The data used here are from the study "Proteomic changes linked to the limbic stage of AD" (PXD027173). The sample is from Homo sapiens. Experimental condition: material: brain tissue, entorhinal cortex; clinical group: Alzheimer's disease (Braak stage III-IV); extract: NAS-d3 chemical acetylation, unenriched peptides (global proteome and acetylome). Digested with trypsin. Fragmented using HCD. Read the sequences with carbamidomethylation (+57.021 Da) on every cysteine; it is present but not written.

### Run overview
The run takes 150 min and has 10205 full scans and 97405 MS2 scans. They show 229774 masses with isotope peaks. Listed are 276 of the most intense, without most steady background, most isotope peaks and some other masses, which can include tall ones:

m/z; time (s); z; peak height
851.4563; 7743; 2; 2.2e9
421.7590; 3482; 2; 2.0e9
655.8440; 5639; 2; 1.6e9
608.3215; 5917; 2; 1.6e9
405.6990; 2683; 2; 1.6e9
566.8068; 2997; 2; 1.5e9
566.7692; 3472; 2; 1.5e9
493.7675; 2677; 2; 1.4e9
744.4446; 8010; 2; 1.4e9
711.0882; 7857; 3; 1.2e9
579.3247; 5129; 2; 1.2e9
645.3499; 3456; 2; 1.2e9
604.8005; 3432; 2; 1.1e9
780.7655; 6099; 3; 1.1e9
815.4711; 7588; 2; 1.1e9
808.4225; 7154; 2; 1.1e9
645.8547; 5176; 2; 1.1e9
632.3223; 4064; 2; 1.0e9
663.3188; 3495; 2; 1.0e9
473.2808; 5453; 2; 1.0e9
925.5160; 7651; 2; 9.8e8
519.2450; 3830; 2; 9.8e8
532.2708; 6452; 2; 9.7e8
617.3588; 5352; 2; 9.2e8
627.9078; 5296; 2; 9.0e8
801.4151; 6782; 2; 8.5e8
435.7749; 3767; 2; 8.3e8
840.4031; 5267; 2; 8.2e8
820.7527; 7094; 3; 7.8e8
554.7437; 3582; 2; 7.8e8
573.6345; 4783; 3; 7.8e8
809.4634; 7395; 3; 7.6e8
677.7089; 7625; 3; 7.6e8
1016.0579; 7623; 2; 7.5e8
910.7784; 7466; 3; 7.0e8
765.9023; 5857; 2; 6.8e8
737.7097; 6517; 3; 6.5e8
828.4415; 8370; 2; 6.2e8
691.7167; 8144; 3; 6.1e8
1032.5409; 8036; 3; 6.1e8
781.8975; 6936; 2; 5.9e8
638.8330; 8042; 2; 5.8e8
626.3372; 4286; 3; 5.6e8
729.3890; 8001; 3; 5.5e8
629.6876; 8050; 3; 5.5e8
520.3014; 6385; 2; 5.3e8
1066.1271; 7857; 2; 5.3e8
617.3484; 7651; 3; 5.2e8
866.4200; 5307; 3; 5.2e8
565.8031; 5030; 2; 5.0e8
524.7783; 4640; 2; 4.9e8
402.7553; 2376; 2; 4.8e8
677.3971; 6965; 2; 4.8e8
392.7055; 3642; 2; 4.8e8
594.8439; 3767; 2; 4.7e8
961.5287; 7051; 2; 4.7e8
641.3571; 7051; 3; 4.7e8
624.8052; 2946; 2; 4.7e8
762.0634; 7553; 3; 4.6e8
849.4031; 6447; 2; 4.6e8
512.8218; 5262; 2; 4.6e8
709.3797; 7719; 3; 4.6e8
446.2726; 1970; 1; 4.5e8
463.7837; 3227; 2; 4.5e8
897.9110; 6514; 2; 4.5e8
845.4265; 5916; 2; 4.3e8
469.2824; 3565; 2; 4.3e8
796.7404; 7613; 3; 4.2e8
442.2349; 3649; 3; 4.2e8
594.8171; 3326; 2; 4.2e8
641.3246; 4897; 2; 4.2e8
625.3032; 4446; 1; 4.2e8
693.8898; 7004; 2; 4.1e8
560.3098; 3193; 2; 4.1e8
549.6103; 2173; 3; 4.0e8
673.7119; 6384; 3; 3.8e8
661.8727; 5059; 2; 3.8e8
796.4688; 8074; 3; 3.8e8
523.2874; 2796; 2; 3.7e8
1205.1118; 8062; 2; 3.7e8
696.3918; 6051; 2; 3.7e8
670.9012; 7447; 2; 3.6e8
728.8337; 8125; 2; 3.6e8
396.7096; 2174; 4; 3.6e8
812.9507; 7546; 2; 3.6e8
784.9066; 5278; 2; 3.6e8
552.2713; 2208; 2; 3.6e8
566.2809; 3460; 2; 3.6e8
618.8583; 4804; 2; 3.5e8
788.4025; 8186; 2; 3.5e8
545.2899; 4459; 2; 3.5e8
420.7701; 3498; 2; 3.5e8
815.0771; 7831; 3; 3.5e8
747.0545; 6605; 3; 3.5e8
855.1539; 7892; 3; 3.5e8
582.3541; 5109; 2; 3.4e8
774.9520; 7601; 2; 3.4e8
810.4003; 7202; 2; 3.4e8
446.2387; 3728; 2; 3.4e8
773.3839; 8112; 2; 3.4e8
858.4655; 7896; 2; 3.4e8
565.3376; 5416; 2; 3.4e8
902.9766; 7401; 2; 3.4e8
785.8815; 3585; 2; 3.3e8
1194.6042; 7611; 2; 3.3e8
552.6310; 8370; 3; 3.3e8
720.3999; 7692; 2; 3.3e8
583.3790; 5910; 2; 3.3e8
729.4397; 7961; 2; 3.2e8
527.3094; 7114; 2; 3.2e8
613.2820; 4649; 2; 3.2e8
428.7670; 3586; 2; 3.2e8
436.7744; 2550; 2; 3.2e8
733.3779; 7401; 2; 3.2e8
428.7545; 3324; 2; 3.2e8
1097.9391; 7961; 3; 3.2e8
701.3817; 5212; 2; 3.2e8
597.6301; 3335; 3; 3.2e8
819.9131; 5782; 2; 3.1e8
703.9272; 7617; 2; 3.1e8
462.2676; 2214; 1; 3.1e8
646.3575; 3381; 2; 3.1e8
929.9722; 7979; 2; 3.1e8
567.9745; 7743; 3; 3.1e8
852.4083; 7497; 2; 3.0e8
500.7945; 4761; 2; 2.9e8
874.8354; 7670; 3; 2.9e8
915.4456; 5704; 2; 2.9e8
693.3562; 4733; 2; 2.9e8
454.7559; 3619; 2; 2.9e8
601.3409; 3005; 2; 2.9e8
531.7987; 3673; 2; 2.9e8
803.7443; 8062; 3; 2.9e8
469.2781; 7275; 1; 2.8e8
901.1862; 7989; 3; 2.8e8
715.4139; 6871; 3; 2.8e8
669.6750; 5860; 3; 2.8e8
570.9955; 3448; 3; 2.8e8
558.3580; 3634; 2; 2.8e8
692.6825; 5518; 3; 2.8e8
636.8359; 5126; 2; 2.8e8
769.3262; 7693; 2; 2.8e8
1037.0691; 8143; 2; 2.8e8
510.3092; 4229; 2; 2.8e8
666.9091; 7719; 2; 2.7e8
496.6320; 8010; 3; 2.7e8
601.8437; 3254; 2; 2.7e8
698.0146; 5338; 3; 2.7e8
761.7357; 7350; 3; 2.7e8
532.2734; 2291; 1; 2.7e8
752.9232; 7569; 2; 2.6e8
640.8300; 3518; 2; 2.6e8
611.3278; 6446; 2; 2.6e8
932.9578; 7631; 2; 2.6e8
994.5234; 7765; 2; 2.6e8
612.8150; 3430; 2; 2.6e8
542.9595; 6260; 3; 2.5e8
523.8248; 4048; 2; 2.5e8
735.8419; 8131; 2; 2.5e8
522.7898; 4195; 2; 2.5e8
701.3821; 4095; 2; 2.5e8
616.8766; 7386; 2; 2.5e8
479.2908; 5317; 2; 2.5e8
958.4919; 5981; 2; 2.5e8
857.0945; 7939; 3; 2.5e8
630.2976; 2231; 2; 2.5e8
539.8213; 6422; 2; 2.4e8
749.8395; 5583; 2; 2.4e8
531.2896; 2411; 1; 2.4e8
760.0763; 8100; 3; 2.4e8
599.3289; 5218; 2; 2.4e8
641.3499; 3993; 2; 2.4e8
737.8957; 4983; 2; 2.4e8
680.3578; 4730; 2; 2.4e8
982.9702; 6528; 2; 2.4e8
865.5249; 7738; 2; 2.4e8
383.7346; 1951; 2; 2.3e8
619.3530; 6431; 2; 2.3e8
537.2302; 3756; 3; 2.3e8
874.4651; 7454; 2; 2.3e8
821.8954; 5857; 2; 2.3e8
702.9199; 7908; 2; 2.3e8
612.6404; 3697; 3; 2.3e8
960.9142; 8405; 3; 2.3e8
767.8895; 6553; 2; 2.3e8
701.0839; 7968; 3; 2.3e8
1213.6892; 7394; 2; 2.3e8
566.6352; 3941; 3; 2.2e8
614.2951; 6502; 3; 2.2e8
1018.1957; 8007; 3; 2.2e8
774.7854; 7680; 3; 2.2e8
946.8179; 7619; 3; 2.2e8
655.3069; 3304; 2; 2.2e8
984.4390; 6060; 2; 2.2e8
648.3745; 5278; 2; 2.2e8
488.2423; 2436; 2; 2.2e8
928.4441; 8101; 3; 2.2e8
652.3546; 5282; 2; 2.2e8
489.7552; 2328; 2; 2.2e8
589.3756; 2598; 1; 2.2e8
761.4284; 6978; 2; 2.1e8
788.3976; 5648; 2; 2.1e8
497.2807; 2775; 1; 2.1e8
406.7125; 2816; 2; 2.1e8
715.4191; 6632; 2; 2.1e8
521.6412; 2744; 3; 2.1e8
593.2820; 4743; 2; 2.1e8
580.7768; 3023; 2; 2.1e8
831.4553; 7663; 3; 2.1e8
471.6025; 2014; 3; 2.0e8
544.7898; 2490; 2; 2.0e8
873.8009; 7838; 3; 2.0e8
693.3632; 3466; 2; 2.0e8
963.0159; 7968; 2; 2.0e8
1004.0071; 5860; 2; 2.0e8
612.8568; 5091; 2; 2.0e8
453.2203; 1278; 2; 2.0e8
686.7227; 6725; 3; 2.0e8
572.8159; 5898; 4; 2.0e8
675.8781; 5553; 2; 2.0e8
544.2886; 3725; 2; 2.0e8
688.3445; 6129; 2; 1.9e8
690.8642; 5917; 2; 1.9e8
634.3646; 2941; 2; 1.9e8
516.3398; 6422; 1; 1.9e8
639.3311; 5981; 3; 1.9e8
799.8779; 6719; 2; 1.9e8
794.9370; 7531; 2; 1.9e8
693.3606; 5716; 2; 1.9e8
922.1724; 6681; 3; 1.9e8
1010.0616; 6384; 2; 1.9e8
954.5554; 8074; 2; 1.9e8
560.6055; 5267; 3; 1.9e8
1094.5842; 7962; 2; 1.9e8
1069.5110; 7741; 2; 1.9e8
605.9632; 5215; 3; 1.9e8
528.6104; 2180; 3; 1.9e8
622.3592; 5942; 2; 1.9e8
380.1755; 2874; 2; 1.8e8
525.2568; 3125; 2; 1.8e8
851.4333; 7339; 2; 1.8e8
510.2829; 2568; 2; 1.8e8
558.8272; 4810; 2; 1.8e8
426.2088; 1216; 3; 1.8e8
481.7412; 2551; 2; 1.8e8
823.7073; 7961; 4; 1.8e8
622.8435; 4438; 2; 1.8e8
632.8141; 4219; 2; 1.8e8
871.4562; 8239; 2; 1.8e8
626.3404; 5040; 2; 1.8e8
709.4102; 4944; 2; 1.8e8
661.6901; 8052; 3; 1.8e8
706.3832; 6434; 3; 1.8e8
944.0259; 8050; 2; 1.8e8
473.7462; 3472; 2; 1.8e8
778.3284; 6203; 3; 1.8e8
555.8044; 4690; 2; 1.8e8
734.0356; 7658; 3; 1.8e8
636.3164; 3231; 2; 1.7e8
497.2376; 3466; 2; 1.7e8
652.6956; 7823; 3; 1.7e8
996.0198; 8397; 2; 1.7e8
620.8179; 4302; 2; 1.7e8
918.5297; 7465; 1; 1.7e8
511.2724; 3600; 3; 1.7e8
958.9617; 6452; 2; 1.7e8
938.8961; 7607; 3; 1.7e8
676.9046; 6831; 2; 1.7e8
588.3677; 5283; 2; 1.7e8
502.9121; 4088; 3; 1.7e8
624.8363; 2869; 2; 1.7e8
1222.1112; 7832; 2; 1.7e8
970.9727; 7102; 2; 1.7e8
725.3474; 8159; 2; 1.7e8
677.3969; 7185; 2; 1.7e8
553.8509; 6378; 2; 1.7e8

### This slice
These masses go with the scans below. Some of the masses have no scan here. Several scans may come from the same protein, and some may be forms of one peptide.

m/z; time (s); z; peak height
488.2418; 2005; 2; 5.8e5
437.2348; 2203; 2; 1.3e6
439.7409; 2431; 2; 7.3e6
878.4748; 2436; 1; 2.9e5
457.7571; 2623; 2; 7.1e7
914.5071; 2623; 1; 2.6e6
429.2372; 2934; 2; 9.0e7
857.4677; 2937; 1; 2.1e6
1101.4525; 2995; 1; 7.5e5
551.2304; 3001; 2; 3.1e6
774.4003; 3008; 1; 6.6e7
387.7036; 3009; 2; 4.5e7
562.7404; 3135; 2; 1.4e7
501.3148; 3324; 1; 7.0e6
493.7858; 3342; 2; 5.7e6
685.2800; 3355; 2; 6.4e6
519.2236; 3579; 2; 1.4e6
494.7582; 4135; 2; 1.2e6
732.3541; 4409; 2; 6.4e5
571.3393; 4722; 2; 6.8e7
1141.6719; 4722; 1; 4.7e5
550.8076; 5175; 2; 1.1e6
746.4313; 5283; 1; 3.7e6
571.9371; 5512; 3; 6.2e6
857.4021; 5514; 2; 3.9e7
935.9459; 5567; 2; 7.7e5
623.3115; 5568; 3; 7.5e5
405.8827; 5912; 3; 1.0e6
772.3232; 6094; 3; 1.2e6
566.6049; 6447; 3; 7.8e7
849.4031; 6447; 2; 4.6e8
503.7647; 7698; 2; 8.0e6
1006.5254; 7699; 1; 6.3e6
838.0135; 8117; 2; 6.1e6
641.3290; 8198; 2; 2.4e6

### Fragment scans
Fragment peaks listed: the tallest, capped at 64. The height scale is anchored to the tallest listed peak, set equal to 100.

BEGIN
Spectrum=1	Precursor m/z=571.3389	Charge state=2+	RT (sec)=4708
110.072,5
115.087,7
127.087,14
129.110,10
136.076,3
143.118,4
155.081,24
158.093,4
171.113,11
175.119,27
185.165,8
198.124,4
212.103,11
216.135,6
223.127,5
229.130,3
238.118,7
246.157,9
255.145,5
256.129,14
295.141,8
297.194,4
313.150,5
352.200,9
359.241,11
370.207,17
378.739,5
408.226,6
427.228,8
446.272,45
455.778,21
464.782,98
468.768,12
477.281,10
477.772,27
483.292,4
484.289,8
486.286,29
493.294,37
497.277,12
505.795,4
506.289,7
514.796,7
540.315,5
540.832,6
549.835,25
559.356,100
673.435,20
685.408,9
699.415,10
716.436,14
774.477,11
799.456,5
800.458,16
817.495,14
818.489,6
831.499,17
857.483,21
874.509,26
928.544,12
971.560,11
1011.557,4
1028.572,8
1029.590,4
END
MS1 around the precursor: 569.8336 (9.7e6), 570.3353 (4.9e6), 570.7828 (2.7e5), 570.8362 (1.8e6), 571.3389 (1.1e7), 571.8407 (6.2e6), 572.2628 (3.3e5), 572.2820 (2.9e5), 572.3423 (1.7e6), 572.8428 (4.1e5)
Fragment matches: 175.12: y1 +R, 246.16: y2 +A, 359.24: y3 +L, 446.27: y4 +S, 559.36: y5 +L, 716.44: y6 +R[+0.9840], 817.50: y7 +T, 874.51: y8 +G, 971.56: y9 +P, 486.29: y9(2+), 514.80: y10(2+) +G, 171.11: b2 +LG, 158.09: y1-NH3, 229.13: y2-NH3, 699.42: y6-NH3, 800.46: y7-NH3, 857.48: y8-NH3, 477.28: y9-H2O(2+), 477.77: y9-NH3(2+), 1011.56: y10-NH3, 505.80: y10-H2O(2+), 506.29: y10-NH3(2+), 408.23: b5-H2O, 143.12: a2, 127.09: internal GP-CO, 155.08: internal GP, 212.10: internal GPG, 238.12: internal PGT-H2O, 256.13: internal PGT, 313.15: internal GPGT
Proposed peptide: LGPGTR[+0.9840]LSLAR - 0.90
Protein: Glial fibrillary acidic protein (GFAP, P14136)

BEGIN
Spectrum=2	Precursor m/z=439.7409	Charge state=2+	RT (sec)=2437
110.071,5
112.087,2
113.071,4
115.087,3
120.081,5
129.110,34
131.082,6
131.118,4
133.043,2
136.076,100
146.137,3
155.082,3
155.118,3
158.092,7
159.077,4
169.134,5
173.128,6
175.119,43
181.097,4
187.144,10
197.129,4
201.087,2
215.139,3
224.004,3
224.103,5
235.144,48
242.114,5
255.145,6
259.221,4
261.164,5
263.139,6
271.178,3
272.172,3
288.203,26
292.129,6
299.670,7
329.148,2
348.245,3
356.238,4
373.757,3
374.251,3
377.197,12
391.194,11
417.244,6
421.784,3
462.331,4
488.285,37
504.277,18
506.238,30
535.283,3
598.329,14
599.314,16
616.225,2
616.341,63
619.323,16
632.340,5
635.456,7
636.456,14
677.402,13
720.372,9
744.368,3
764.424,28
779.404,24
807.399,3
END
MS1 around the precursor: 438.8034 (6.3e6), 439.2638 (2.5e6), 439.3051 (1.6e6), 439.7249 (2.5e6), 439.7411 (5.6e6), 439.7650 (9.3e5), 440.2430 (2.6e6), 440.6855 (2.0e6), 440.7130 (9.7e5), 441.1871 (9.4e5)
Fragment matches: 175.12: y1 +R, 288.20: y2 +L, 417.24: y3 +E, 488.29: y4 +A, 616.34: y5 +Q, 779.40: y6 +Y, 263.14: b2 +VY, 391.19: b3 +Q, 158.09: y1-NH3, 271.18: y2-NH3, 598.33: y5-H2O, 599.31: y5-NH3, 299.67: y5-H2O(2+), 235.14: a2, 201.09: internal AE, 292.13: internal YQ, 329.15: internal QAE, 112.09: imm(R-NH3), 136.08: imm(Y)
Proposed peptide: VYQAELR - 0.99
Protein: Glial fibrillary acidic protein (GFAP, P14136)

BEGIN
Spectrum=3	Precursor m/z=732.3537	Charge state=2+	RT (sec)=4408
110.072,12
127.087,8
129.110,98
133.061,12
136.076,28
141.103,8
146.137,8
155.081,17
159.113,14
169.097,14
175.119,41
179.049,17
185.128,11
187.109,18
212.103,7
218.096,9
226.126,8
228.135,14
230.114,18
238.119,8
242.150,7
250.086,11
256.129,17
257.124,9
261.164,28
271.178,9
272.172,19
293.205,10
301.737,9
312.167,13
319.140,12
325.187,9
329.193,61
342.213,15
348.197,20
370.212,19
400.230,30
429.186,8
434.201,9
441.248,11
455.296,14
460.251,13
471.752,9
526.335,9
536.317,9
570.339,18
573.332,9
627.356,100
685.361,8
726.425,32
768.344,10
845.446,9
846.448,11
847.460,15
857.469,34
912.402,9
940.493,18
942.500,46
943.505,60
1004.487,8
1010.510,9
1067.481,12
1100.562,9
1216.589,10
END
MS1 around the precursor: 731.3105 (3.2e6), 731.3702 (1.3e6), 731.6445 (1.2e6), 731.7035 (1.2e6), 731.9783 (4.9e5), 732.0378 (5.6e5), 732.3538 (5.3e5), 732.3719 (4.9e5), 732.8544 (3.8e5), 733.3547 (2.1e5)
Fragment matches: 175.12: y1 +R, 329.19: y3 +PG, 400.23: y4 +A, 570.34: y6 +GL, 627.36: y7 +G, 726.43: y8 +V, 857.47: y9 +M, 187.11: b2 +VS, 312.17: y3-NH3, 169.10: b2-H2O, 256.13: b3-H2O, 159.11: a2, 228.14: internal GGL, 242.15: internal GLA
Proposed peptide: VSSGEM[+15.9949]MVGGLAPGR - 0.98
Protein: Glial fibrillary acidic protein (GFAP, P14136)

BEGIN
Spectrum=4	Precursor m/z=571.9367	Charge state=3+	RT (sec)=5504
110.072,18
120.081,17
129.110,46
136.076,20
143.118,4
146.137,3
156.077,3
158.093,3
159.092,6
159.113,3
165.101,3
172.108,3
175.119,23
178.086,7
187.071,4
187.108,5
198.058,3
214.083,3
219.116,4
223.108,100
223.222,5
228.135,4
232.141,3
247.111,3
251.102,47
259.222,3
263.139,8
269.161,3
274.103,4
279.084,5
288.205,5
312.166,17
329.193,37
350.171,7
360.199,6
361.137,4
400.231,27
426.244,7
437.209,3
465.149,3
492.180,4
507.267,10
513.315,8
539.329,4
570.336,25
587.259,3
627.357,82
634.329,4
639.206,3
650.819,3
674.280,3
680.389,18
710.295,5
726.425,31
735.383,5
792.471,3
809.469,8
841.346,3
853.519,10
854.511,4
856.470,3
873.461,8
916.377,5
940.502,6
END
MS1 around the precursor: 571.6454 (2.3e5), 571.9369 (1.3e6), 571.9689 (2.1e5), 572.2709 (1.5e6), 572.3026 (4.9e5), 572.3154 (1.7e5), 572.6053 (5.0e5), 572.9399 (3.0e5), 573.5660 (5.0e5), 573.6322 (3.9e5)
Against scan 3, this peptide measures about 250.10 Da heavier. Shared peaks include scan 3's y1, y3, y4, y6, y7 and y8.
Fragment matches: 175.12: y1 +R, 232.14: y2 +G, 329.19: y3 +P, 165.10: y3(2+), 400.23: y4 +A, 513.32: y5 +L, 570.34: y6 +G, 627.36: y7 +G, 726.43: y8 +V, 873.46: y9 +M[+15.9949], 251.10: b2 +SY, 350.17: b3 +V, 710.30: b7, 841.35: b8 +M, 158.09: y1-NH3, 312.17: y3-NH3, 940.50: y10-CH4SO, 223.11: a2, 159.11: internal VS-CO, 187.07: internal GE, 187.11: internal VS, 219.12: internal M[+15.9949]V-CO, 228.14: internal GGL, 247.11: internal M[+15.9949]V, 263.14: internal YV, 274.10: internal SGE, 279.08: internal MM[+15.9949], 361.14: internal SSGE, 465.15: internal GEMM[+15.9949], 136.08: imm(Y)
Proposed peptide: SYVSSGEMM[+15.9949]VGGLAPGR - 0.98
Protein: Glial fibrillary acidic protein (GFAP, P14136)

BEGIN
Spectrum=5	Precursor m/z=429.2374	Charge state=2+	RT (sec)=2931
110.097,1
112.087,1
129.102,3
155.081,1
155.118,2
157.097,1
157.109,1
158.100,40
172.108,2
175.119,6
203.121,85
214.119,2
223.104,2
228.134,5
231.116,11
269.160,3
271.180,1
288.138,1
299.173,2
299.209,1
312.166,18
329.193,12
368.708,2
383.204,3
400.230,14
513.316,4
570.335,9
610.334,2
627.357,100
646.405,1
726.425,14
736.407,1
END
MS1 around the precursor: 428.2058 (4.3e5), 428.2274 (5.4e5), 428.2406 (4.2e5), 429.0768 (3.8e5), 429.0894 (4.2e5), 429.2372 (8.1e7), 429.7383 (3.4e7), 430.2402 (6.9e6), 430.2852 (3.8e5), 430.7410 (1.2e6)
Relative to scan 3, this peptide measures about 606.23 Da lighter. Recurring here: that scan's y1, y3, y4, y6, y7 and y8.
Fragment matches: 175.12: y1 +R, 329.19: y3 +PG, 400.23: y4 +A, 513.32: y5 +L, 570.34: y6 +G, 627.36: y7 +G, 726.43: y8 +V, 231.12: b2 +MV, 288.14: b3 +G, 157.11: y1-H2O, 312.17: y3-NH3, 383.20: y4-NH3, 610.33: y7-NH3, 203.12: a2, 129.10: internal VG-CO, 155.08: internal PG, 157.10: internal VG, 214.12: internal VGG, 228.13: internal GGL, 299.17: internal GGLA, 112.09: imm(R-NH3)
Proposed peptide: MVGGLAPGR - 0.99
Protein: Glial fibrillary acidic protein (GFAP, P14136)

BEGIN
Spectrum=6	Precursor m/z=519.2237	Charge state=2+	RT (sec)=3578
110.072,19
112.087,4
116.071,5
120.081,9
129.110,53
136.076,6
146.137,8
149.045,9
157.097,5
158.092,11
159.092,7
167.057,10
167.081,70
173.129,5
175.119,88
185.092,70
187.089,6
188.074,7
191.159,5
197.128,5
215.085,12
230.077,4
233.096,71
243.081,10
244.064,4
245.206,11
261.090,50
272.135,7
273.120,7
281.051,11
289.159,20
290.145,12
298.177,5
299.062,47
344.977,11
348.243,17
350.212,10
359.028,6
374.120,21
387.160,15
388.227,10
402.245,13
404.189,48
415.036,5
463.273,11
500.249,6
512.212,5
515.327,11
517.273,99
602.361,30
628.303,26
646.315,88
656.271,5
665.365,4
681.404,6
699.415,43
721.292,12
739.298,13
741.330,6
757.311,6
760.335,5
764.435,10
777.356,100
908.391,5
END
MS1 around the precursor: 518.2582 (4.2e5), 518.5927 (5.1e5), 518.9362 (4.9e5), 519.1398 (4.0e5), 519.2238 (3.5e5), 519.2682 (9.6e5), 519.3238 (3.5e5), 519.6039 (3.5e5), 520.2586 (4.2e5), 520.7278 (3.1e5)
Fragment matches: 175.12: y1 +R, 290.15: y2 +D, 404.19: y3 +N, 517.27: y4 +L, 646.32: y5 +E, 777.36: y6 +M, 908.39: y7 +M, 261.09: b2 +EM, 158.09: y1-NH3, 272.14: y2-H2O, 273.12: y2-NH3, 387.16: y3-NH3, 500.25: y4-NH3, 628.30: y5-H2O, 760.34: y6-NH3, 243.08: b2-H2O, 374.12: b3-H2O, 233.10: a2, 230.08: internal ND, 112.09: imm(R-NH3)
Proposed peptide: EMMELNDR - 0.99
Protein: Glial fibrillary acidic protein (GFAP, P14136)

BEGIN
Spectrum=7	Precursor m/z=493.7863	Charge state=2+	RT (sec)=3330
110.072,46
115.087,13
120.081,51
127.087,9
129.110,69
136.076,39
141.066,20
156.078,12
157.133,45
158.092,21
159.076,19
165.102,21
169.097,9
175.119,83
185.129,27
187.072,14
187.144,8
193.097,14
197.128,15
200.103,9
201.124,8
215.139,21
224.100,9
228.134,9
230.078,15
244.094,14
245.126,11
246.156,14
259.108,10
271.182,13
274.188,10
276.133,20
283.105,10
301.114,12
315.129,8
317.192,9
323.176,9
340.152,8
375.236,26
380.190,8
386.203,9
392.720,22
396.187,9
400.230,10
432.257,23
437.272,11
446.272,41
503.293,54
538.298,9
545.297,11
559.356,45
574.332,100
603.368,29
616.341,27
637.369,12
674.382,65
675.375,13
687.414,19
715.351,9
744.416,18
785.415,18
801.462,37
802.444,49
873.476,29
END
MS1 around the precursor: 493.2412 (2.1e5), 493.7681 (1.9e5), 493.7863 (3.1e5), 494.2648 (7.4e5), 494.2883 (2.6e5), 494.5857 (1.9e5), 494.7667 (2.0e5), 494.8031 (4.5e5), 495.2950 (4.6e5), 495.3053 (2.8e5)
Fragment matches: 175.12: y1 +R, 274.19: y2 +V, 375.24: y3 +T, 446.27: y4 +A, 559.36: y5 +L, 674.38: y6 +D, 802.44: y7 +Q, 873.48: y8 +A, 185.13: b2 +LA, 158.09: y1-NH3, 785.42: y7-NH3, 392.72: y7-H2O(2+), 157.13: a2, 315.13: internal AQD
Proposed peptide: LAQDLATVR - 0.99
Protein: Glial fibrillary acidic protein (GFAP, P14136)

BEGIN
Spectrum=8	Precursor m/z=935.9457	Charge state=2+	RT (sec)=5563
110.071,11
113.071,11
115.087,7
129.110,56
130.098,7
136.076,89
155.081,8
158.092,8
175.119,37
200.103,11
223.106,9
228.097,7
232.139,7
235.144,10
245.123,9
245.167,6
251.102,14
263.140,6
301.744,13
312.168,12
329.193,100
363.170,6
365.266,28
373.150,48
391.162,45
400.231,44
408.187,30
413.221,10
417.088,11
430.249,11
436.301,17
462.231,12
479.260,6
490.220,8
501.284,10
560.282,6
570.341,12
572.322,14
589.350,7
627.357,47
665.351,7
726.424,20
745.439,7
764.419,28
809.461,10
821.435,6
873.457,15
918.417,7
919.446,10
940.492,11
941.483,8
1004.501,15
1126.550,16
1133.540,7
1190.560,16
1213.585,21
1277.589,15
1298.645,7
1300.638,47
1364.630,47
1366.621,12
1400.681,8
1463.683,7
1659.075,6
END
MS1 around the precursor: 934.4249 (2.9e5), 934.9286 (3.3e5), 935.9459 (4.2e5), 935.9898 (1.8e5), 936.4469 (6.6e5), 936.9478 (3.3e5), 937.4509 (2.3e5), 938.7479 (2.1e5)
Fragment matches: 175.12: y1 +R, 232.14: y2 +G, 329.19: y3 +P, 400.23: y4 +A, 570.34: y6 +GL, 627.36: y7 +G, 726.42: y8 +V, 873.46: y9 +M[+15.9949], 1004.50: y10 +M, 1133.54: y11 +E, 1190.56: y12 +G, 1277.59: y13 +S, 1364.63: y14 +S, 1463.68: y15 +V, 158.09: y1-NH3, 312.17: y3-NH3, 809.46: y9-CH4SO, 1300.64: y14-CH4SO, 490.22: b9-H2O(2+), 155.08: internal PG, 223.11: internal SY-CO, 235.14: internal YV-CO, 251.10: internal SY, 263.14: internal YV, 136.08: imm(Y)
Proposed peptide: RSYVSSGEMM[+15.9949]VGGLAPGR picked at isotope +1 - 0.80 / RSYVSSGEM[+15.9949]MVGGLAPGR picked at isotope +1 - 0.10
Too few site-determining ions to place the modification firmly.
Protein: Glial fibrillary acidic protein (GFAP, P14136)

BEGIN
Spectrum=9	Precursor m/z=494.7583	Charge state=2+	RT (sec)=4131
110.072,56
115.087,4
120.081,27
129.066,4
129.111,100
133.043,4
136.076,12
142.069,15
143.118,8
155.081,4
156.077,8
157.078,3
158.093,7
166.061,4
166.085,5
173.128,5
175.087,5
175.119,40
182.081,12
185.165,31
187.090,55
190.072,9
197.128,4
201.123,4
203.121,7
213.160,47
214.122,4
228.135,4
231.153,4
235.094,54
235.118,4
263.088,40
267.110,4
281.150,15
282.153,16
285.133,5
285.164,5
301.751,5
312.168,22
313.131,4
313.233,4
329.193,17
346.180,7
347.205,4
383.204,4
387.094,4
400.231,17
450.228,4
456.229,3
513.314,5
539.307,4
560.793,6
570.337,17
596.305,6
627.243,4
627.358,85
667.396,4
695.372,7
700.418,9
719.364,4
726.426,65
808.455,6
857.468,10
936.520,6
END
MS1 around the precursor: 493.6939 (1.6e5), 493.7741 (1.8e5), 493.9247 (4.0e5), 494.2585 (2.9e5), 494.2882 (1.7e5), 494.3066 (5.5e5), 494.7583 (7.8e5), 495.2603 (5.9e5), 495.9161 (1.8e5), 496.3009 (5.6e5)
Relative to scan 5, this peptide measures about 131.04 Da heavier. Recurring here: scan 5's y1, y3, y4, y5, y6, y7 and y8.
Fragment matches: 175.12: y1 +R, 329.19: y3 +PG, 400.23: y4 +A, 513.31: y5 +L, 570.34: y6 +G, 627.36: y7 +G, 726.43: y8 +V, 857.47: y9 +M, 263.09: b2 +MM, 158.09: y1-NH3, 312.17: y3-NH3, 383.20: y4-NH3, 235.09: a2, 228.14: internal GGL
Proposed peptide: MMVGGLAPGR - 0.99
Protein: Glial fibrillary acidic protein (GFAP, P14136)

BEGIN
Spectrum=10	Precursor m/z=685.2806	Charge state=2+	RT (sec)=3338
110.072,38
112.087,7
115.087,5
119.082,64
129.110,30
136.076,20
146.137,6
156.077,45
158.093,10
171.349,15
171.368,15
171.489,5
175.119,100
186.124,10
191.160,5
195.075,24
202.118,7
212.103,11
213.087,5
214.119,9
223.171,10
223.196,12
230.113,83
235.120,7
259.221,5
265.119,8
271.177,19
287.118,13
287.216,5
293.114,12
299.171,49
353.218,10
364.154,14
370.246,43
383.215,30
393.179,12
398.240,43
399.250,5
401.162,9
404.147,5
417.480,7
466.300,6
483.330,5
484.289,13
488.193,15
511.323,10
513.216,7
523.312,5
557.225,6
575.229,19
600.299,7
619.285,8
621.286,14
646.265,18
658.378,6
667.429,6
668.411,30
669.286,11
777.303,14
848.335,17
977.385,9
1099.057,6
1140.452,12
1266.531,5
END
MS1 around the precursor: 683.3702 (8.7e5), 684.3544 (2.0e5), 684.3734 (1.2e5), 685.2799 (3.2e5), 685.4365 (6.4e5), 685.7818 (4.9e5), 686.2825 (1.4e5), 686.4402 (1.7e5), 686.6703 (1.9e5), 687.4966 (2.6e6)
Fragment matches: 156.08: y1 +H, 287.12: y2 +M, 401.16: y3 +N, 488.19: y4 +S, 575.23: y5 +S, 646.27: y6 +A, 777.30: y7 +M, 848.34: y8 +A, 977.39: y9 +E, 1140.45: y10 +Y, 230.11: b2 +TQ, 393.18: b3 +Y, 212.10: b2-H2O, 213.09: b2-NH3, 202.12: a2, 364.15: internal YEA, 110.07: imm(H), 136.08: imm(Y)
Proposed peptide: TQYEAMASSNMH - 0.99
Protein: Glial fibrillary acidic protein (GFAP, P14136)

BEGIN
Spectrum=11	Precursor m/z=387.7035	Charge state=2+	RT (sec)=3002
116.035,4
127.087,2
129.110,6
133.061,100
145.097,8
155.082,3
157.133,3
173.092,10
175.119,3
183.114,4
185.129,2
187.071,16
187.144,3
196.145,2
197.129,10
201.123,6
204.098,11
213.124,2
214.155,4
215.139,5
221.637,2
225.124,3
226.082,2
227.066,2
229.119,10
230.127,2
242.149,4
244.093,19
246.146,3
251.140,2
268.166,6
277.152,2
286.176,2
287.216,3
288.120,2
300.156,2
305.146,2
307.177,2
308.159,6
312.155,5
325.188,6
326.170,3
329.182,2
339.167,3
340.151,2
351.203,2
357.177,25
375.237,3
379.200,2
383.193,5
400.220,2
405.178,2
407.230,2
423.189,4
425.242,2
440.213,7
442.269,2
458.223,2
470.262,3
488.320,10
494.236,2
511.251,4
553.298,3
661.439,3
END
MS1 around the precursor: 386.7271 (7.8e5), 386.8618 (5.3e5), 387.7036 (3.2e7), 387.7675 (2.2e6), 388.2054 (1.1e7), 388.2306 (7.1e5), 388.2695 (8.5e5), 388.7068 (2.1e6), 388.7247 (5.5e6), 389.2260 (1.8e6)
Fragment matches: 133.06: y1 +N, 204.10: y2 +A, 305.15: y3 +T, 229.12: b2 +LD, 357.18: b3 +Q, 470.26: b4 +L, 116.04: y1-NH3, 187.07: y2-NH3, 288.12: y3-NH3, 400.22: y4-H2O, 339.17: b3-H2O, 340.15: b3-NH3, 553.30: b5-H2O, 201.12: a2, 329.18: a3, 442.27: a4, 145.10: internal TA-CO, 155.08: internal TA-H2O, 173.09: internal TA, 187.14: internal LT-CO, 197.13: internal LT-H2O, 214.16: internal QL-CO, 215.14: internal LT, 242.15: internal QL, 244.09: internal DQ, 268.17: internal LTA-H2O, 286.18: internal LTA, 458.22: internal DQLT
Proposed peptide: LDQLTAN - 0.95
Protein: Glial fibrillary acidic protein (GFAP, P14136)

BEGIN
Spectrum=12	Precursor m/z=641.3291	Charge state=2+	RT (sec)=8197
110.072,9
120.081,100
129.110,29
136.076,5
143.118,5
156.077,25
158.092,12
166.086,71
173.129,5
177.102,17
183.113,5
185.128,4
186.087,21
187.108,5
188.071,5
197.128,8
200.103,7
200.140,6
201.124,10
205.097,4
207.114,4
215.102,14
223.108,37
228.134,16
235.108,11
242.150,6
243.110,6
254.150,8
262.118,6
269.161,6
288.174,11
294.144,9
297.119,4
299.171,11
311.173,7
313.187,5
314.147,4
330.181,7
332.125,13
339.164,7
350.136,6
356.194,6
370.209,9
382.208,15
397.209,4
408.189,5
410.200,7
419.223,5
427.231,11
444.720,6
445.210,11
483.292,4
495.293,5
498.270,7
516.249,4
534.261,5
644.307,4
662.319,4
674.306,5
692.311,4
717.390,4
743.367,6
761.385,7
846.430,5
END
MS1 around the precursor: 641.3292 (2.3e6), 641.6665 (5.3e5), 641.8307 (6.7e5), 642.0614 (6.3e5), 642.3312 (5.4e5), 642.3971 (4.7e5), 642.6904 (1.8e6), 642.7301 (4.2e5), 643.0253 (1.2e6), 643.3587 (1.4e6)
Fragment matches: 166.09: y1 +F, 223.11: y2 +G, 294.14: y3 +A, 408.19: y4 +N, 215.10: b2 +VD, 761.39: b8, 205.10: y2-H2O, 743.37: b8-H2O, 187.11: a2, 200.10: internal AGA, 242.15: internal LAG, 243.11: internal NAG, 299.17: internal ALN, 313.19: internal LAGA, 332.13: internal DFS-H2O, 350.14: internal DFS, 356.19: internal GALN, 370.21: internal ALNA, 120.08: imm(F)
Proposed peptide: VDFSLAGALNAGF - 0.99
Protein: Glial fibrillary acidic protein (GFAP, P14136)

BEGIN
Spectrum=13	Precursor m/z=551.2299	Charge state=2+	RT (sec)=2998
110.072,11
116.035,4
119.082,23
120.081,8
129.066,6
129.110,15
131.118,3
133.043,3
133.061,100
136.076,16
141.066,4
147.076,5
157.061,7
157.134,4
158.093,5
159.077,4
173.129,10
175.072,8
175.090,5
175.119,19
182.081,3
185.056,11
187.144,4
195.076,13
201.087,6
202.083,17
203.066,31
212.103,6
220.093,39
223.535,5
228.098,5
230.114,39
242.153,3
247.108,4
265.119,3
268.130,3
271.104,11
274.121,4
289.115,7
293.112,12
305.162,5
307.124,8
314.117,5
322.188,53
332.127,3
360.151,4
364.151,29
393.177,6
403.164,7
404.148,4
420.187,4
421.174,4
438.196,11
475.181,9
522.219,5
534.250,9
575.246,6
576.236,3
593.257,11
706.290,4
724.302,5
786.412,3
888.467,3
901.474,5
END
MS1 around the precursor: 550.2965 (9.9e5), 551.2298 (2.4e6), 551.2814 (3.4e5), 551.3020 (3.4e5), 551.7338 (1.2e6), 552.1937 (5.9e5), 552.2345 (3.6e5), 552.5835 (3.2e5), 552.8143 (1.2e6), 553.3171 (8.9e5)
Compared with scan 10, the neutral mass is about 268.10 Da lighter. The peaks in common include scan 10's b2 and b3. Moved by the same mass: scan 10's y3 to 133.06 (y1 here), y4 to 220.09 (y2 here), y5 to 307.12 (y3 here).
Fragment matches: 133.06: y1 +N, 220.09: y2 +S, 307.12: y3 +S, 230.11: b2 +TQ, 393.18: b3 +Y, 522.22: b4 +E, 593.26: b5 +A, 724.30: b6 +M, 116.04: y1-NH3, 202.08: y2-H2O, 203.07: y2-NH3, 289.12: y3-H2O, 360.15: y4-H2O, 212.10: b2-H2O, 575.25: b5-H2O, 576.24: b5-NH3, 706.29: b6-H2O, 141.07: internal AS-H2O, 147.08: internal SS-CO, 157.06: internal SS-H2O, 159.08: internal AS, 175.07: internal SS, 201.09: internal EA, 265.12: internal YE-CO, 274.12: internal AMA, 293.11: internal YE, 314.12: internal EAM-H2O, 332.13: internal EAM, 364.15: internal YEA, 403.16: internal EAMA, 421.17: internal QYE, 136.08: imm(Y)
Proposed peptide: TQYEAMASSN - 0.99
Protein: Glial fibrillary acidic protein (GFAP, P14136)

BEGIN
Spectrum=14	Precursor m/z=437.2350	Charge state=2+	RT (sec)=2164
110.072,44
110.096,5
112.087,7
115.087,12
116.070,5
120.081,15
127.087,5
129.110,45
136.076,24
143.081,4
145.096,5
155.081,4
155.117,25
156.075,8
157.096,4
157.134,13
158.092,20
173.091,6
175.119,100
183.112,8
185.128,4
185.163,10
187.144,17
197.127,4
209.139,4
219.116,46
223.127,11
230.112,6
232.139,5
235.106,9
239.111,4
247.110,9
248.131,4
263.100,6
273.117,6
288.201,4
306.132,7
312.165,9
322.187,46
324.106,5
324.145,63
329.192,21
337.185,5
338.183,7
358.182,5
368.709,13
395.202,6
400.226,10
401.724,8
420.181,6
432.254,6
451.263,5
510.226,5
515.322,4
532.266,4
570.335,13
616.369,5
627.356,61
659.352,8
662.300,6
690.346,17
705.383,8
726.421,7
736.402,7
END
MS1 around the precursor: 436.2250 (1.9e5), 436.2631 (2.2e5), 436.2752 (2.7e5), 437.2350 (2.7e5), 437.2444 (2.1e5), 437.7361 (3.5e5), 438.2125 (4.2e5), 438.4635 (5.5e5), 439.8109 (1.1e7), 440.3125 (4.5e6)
Compared with scan 5, this peptide measures about 16.00 Da heavier. The peaks in common include scan 5's y1, y3, y4, y6, y7 and y8. Moved by the same mass: that scan's b2 to 247.11.
Fragment matches: 175.12: y1 +R, 232.14: y2 +G, 329.19: y3 +P, 400.23: y4 +A, 570.34: y6 +GL, 627.36: y7 +G, 726.42: y8 +V, 247.11: b2 +M[+15.9949]V, 158.09: y1-NH3, 312.17: y3-NH3, 183.11: b2-CH4SO, 219.12: a2, 112.09: imm(R-NH3)
Proposed peptide: M[+15.9949]VGGLAPGR - 0.99
Protein: Glial fibrillary acidic protein (GFAP, P14136)

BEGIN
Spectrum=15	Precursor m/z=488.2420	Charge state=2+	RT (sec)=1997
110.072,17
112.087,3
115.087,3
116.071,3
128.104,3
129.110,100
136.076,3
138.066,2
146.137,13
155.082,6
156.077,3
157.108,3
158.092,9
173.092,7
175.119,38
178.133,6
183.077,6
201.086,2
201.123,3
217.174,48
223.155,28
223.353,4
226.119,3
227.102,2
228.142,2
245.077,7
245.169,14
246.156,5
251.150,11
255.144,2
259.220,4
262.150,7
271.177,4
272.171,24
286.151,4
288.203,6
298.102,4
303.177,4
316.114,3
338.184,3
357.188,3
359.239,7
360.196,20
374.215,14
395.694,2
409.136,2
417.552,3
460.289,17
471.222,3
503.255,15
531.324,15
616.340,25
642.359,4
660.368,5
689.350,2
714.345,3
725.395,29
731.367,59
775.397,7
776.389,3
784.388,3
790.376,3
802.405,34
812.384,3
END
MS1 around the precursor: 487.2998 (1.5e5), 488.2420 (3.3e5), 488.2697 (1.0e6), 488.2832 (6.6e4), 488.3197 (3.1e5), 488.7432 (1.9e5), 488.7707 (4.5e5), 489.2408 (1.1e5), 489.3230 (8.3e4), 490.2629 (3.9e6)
Fragment matches: 175.12: y1 +R, 246.16: y2 +A, 359.24: y3 +L, 460.29: y4 +T, 531.32: y5 +A, 660.37: y6 +E, 775.40: y7 +D, 201.09: b2 +EA, 316.11: b3 +D, 157.11: y1-H2O, 158.09: y1-NH3, 642.36: y6-H2O, 183.08: b2-H2O, 298.10: b3-H2O, 173.09: a2, 112.09: imm(R-NH3)
Proposed peptide: EADEATLAR - 0.99
Protein: Glial fibrillary acidic protein (GFAP, P14136)

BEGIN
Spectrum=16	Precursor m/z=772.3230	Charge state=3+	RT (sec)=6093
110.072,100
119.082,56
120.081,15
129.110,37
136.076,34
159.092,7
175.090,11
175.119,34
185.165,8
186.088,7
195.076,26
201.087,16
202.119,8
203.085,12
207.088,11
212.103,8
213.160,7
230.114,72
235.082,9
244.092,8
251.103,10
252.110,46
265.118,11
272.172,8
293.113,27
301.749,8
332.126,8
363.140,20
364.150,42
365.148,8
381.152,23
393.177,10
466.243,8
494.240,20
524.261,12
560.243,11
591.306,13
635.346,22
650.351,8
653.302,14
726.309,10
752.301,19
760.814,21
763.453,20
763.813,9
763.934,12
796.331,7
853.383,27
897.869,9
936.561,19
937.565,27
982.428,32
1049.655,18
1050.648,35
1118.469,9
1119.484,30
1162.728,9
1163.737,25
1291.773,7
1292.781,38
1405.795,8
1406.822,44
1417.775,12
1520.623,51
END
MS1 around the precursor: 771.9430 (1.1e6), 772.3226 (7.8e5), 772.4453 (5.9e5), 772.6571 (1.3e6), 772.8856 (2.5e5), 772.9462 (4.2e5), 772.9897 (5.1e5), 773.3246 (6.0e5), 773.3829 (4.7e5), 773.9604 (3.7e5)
Against scan 10, the neutral mass is about 945.40 Da heavier. Recurring here: that scan's b2 and b3. Shifted by that mass: that scan's y5 to 1520.62 (y12 here).
Fragment matches: 175.12: y1 +R, 524.26: y3 +WY, 653.30: y4 +E, 853.38: y6 +AE, 982.43: y7 +E, 1119.48: y8 +H, 560.24: y8(2+), 726.31: y11(2+) +SNM, 1520.62: y12 +S[-18.0106], 760.81: y12(2+), 796.33: y13(2+) +A, 230.11: b2 +TQ, 393.18: b3 +Y, 752.30: y12-NH3(2+), 212.10: b2-H2O, 202.12: a2, 332.13: internal EAM, 364.15: internal YEA, 110.07: imm(H), 136.08: imm(Y), 159.09: imm(W)
Proposed peptide: TQYEAMAS[-18.0106]SNMHEAEEWYR - 0.75 / TQYEAMASS[-18.0106]NMHEAEEWYR - 0.10
Too few site-determining ions to place the modification firmly.
Protein: Glial fibrillary acidic protein (GFAP, P14136)

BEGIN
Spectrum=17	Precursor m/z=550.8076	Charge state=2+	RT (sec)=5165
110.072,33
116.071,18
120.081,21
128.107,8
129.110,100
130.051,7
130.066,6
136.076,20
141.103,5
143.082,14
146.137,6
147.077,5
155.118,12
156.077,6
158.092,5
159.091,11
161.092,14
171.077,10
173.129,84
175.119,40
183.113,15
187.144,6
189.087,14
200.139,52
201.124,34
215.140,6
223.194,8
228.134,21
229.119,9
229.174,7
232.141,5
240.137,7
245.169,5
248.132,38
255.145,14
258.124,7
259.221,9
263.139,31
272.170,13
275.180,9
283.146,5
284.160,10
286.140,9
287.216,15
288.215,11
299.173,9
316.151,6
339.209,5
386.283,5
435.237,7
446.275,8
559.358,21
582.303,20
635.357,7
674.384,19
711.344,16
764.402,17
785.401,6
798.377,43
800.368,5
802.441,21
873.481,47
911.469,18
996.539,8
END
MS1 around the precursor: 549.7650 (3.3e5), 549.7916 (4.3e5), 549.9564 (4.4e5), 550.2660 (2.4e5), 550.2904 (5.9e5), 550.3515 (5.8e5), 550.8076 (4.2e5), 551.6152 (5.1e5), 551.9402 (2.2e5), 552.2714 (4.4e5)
Against scan 7, this peptide measures about 114.04 Da heavier. The peaks in common include that scan's y1, y4, y5, y6, y7 and y8. Shifted by that mass: scan 7's b2 to 299.17 (b3 here).
Fragment matches: 175.12: y1 +R, 446.28: y4 +ATV, 559.36: y5 +L, 674.38: y6 +D, 802.44: y7 +Q, 873.48: y8 +A, 228.13: b2 +NL, 299.17: b3 +A, 158.09: y1-NH3, 200.14: a2
Proposed peptide: NLAQDLATVR - 0.99
Protein: Glial fibrillary acidic protein (GFAP, P14136)

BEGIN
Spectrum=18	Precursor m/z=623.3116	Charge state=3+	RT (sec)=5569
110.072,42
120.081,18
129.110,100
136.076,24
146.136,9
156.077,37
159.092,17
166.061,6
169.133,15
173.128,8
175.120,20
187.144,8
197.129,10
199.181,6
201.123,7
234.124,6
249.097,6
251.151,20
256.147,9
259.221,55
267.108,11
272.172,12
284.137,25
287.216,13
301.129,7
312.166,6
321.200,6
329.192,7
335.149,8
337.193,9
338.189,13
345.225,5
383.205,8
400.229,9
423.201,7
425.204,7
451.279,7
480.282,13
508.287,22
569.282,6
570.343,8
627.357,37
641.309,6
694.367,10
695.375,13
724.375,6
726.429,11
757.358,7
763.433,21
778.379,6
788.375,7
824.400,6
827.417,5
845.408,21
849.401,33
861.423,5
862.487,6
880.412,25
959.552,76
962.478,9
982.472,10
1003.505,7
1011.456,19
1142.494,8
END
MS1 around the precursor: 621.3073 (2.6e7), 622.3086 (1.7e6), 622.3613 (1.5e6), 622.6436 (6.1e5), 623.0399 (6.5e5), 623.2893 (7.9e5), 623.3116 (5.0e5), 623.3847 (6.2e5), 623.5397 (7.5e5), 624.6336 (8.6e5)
Against scan 9, this peptide measures about 879.41 Da heavier. Recurring here: that scan's y1, y3, y4, y7 and y8. Shifted by that mass: scan 9's b2 to 1142.49 (b10 here).
Fragment matches: 175.12: y1 +R, 329.19: y3 +PG, 400.23: y4 +A, 627.36: y7 +GGL, 726.43: y8 +V, 849.40: y17(2+), 880.41: b8, 1011.46: b9 +M, 1142.49: b10 +M, 312.17: y3-NH3, 383.21: y4-NH3, 136.08: imm(Y)
Proposed peptide: R[+14.0157]SYVSSGEMMVGGLAPGR - 0.65 / RSYVSSGE[+14.0157]MMVGGLAPGR - 0.15
Too few site-determining ions to place the modification firmly.
Protein: Glial fibrillary acidic protein (GFAP, P14136), if the peptide is right

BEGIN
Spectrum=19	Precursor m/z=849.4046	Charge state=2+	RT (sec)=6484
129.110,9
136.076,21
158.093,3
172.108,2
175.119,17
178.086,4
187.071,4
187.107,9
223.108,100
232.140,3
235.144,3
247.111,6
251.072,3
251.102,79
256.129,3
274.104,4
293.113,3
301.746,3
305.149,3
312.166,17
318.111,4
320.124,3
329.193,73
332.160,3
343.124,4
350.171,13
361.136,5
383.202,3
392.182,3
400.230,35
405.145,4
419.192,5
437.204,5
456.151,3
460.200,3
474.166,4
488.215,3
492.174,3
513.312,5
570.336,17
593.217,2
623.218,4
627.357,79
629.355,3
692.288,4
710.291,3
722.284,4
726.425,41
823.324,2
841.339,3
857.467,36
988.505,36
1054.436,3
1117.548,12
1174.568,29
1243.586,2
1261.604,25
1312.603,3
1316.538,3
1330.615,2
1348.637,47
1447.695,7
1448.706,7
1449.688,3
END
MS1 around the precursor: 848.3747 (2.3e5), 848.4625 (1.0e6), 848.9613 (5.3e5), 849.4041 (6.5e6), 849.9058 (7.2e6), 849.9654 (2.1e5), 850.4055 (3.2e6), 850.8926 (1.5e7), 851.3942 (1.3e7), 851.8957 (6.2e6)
Relative to scan 4, this peptide measures about 15.99 Da lighter. Shared peaks include scan 4's y1, y2, y3, y4, y5, y6, y7 and y8. Moved by the same mass: that scan's y9 to 857.47.
Fragment matches: 175.12: y1 +R, 232.14: y2 +G, 329.19: y3 +P, 400.23: y4 +A, 513.31: y5 +L, 570.34: y6 +G, 627.36: y7 +G, 726.43: y8 +V, 857.47: y9 +M, 988.51: y10 +M, 1117.55: y11 +E, 1174.57: y12 +G, 1261.60: y13 +S, 1348.64: y14 +S, 1447.70: y15 +V, 251.10: b2 +SY, 350.17: b3 +V, 437.20: b4 +S, 841.34: b8, 158.09: y1-NH3, 312.17: y3-NH3, 383.20: y4-NH3, 1243.59: y13-H2O, 1330.62: y14-H2O, 332.16: b3-H2O, 419.19: b4-H2O, 692.29: b7-H2O, 823.32: b8-H2O, 223.11: a2, 187.07: internal GE, 187.11: internal VS, 274.10: internal SGE, 318.11: internal GEM, 361.14: internal SSGE, 405.15: internal SGEM, 136.08: imm(Y), 1448.71: y15+i
Proposed peptide: SYVSSGEMMVGGLAPGR - 0.99
Protein: Glial fibrillary acidic protein (GFAP, P14136)

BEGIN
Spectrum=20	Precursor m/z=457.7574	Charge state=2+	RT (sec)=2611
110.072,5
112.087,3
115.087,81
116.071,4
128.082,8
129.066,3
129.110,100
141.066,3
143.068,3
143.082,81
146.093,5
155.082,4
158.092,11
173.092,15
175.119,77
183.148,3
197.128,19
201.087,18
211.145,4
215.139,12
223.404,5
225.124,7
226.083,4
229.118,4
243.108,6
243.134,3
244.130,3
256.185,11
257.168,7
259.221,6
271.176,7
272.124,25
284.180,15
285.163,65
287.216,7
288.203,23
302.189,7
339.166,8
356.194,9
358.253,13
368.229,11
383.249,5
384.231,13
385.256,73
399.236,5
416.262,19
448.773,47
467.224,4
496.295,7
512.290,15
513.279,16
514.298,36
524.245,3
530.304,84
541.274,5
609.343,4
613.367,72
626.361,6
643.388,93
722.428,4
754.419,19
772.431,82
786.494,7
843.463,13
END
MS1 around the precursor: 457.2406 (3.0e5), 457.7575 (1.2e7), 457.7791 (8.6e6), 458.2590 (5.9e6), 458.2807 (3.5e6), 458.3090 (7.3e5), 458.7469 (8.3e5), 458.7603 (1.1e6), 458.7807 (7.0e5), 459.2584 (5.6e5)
Fragment matches: 175.12: y1 +R, 288.20: y2 +L, 416.26: y3 +Q, 530.30: y4 +N, 643.39: y5 +L, 772.43: y6 +E, 843.46: y7 +A, 143.08: b2 +AA, 272.12: b3 +E, 158.09: y1-NH3, 271.18: y2-NH3, 399.24: y3-NH3, 512.29: y4-H2O, 513.28: y4-NH3, 626.36: y5-NH3, 754.42: y6-H2O, 115.09: a2, 244.13: a3, 173.09: internal AE-CO, 201.09: internal AE, 215.14: internal EL-CO, 225.12: internal EL-H2O, 243.11: internal NQ, 243.13: internal EL, 356.19: internal LNQ, 112.09: imm(R-NH3)
Proposed peptide: AAELNQLR - 0.99
Protein: Glial fibrillary acidic protein (GFAP, P14136)

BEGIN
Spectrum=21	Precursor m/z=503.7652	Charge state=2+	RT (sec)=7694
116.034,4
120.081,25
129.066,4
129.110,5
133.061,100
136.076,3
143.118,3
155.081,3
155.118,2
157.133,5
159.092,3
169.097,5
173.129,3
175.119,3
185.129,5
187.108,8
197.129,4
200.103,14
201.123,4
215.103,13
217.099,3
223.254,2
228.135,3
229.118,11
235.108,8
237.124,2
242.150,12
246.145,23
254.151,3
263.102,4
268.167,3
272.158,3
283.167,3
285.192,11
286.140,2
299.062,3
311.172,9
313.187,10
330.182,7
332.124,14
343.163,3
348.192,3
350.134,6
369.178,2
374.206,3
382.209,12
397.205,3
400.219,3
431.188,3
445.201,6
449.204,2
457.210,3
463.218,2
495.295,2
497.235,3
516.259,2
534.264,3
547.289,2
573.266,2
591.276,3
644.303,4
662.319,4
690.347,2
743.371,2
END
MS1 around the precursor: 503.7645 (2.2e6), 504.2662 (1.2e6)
Fragment matches: 133.06: y1 +N, 246.15: y2 +L, 374.21: y4 +GA, 215.10: b2 +VD, 449.20: b4 +FS, 690.35: b7 +LAG, 116.03: y1-NH3, 228.14: y2-H2O, 229.12: y2-NH3, 743.37: b8-H2O, 187.11: a2, 129.07: internal AG, 157.13: internal LA-CO, 173.13: internal SL-CO, 185.13: internal LA, 200.10: internal AGA, 201.12: internal SL, 217.10: internal FS-H2O, 235.11: internal FS, 242.15: internal LAG, 254.15: internal SLA-H2O, 263.10: internal DF, 272.16: internal SLA, 313.19: internal LAGA, 330.18: internal FSL-H2O, 332.12: internal DFS-H2O, 348.19: internal FSL, 350.13: internal DFS, 463.22: internal DFSL, 120.08: imm(F)
Proposed peptide: VDFSLAGALN - 0.99
Protein: Glial fibrillary acidic protein (GFAP, P14136)

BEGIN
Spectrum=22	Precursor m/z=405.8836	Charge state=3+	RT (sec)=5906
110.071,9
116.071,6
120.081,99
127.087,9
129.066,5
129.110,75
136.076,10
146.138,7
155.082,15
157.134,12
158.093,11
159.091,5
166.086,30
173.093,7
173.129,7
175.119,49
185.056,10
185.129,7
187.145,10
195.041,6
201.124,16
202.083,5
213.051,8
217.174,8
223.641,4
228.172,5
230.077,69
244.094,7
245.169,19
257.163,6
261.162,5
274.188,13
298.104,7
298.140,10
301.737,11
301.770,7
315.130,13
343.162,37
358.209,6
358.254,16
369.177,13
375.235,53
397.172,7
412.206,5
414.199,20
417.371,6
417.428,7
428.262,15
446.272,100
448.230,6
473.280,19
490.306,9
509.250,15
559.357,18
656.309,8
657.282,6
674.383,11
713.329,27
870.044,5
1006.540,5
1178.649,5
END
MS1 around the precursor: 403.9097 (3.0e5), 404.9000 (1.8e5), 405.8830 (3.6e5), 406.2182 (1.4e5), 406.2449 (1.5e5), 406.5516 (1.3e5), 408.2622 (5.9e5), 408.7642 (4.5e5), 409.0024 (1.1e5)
Against scan 17, this peptide measures about 115.03 Da heavier. Recurring here: that scan's y1, y4, y5 and y6. Shifted by that mass: that scan's b2 to 343.16 (b3 here), b3 to 414.20 (b4 here).
Fragment matches: 175.12: y1 +R, 274.19: y2 +V, 375.24: y3 +T, 446.27: y4 +A, 223.64: y4(2+), 559.36: y5 +L, 674.38: y6 +D, 230.08: b2 +DN, 343.16: b3 +L, 414.20: b4 +A, 657.28: b6 +QD, 158.09: y1-NH3, 257.16: y2-NH3, 358.21: y3-NH3, 428.26: y4-H2O, 213.05: b2-NH3, 397.17: b4-NH3, 202.08: a2, 155.08: internal AT-H2O, 157.13: internal LA-CO, 173.09: internal AT, 173.13: internal TV-CO, 185.13: internal LA, 201.12: internal TV, 244.09: internal QD, 315.13: internal AQD
Proposed peptide: DNLAQDLATVR - 0.99
Protein: Glial fibrillary acidic protein (GFAP, P14136)

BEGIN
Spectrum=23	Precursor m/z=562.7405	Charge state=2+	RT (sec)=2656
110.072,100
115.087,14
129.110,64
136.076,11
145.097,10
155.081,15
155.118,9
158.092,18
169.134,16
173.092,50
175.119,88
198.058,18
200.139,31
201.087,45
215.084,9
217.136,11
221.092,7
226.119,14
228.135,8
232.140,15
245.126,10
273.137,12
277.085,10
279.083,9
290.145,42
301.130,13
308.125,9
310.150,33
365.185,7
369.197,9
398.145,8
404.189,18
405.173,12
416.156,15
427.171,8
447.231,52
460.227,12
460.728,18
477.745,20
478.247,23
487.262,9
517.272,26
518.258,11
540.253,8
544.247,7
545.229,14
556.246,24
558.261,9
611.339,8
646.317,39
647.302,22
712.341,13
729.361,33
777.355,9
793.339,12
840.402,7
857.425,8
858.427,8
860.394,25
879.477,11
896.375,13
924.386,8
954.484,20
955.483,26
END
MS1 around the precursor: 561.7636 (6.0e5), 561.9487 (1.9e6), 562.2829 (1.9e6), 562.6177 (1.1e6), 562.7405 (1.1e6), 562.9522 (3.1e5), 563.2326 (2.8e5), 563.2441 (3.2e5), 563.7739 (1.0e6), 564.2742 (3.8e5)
Compared with scan 6, this peptide measures about 87.03 Da heavier. Shared peaks include scan 6's y1, y2, y3, y4 and y5.
Fragment matches: 175.12: y1 +R, 290.15: y2 +D, 404.19: y3 +N, 517.27: y4 +L, 646.32: y5 +E, 793.34: y6 +M[+15.9949], 924.39: y7 +M, 201.09: b2 +AE, 158.09: y1-NH3, 860.39: y7-CH4SO, 173.09: a2
Proposed peptide: AEMM[+15.9949]ELNDR - 0.55 / AEM[+15.9949]MELNDR - 0.45
Too few site-determining ions to place the modification firmly.
Protein: Glial fibrillary acidic protein (GFAP, P14136)

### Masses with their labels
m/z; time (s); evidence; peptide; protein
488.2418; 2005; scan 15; EADEATLAR; GFAP
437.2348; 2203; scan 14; M[+15.9949]VGGLAPGR; GFAP
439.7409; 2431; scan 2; VYQAELR; GFAP
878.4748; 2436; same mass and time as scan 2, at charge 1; VYQAELR; GFAP
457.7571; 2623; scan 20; AAELNQLR; GFAP
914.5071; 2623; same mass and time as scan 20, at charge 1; AAELNQLR; GFAP
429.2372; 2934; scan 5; MVGGLAPGR; GFAP
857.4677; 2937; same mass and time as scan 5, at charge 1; MVGGLAPGR; GFAP
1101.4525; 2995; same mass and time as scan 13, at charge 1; TQYEAMASSN; GFAP
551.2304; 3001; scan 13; TQYEAMASSN; GFAP
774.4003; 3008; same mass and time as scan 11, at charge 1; LDQLTAN; GFAP
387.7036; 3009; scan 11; LDQLTAN; GFAP
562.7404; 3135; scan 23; AEMM[+15.9949]ELNDR (site uncertain); GFAP
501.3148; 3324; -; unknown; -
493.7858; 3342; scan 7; LAQDLATVR; GFAP
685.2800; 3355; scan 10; TQYEAMASSNMH; GFAP
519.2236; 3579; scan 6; EMMELNDR; GFAP
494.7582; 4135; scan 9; MMVGGLAPGR; GFAP
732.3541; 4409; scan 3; VSSGEM[+15.9949]MVGGLAPGR; GFAP
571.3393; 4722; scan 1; LGPGTR[+0.9840]LSLAR; GFAP
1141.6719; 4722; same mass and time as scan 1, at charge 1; LGPGTR[+0.9840]LSLAR; GFAP
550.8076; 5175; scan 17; NLAQDLATVR; GFAP
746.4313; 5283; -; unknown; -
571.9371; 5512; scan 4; SYVSSGEMM[+15.9949]VGGLAPGR; GFAP
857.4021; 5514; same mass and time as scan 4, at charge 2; SYVSSGEMM[+15.9949]VGGLAPGR; GFAP
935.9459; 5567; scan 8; RSYVSSGEMM[+15.9949]VGGLAPGR picked at isotope +1 (site uncertain); GFAP
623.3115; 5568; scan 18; R[+14.0157]SYVSSGEMMVGGLAPGR (uncertain); GFAP, if the peptide is right
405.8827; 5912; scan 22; DNLAQDLATVR; GFAP
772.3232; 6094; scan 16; TQYEAMAS[-18.0106]SNMHEAEEWYR (site uncertain); GFAP
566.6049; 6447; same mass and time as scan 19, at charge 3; SYVSSGEMMVGGLAPGR; GFAP
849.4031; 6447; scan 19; SYVSSGEMMVGGLAPGR; GFAP
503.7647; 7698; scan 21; VDFSLAGALN; GFAP
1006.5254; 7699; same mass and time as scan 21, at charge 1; VDFSLAGALN; GFAP
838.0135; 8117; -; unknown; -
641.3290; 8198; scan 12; VDFSLAGALNAGF; GFAP

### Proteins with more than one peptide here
- Scans 1, 2, 3, 4, 5, 6, 7, 8, 9, 10, 11, 12, 13, 14, 15, 16, 17, 19, 20, 21, 22 and 23: 20 peptides of Glial fibrillary acidic protein (GFAP, P14136). These scans cover residues 12-29, 31-41, 50-62, 71-79, 98-105, 115-121, 127-133, 142-152, 175-183 and 240-258 of its 432 residues. Scan 18 may belong here too.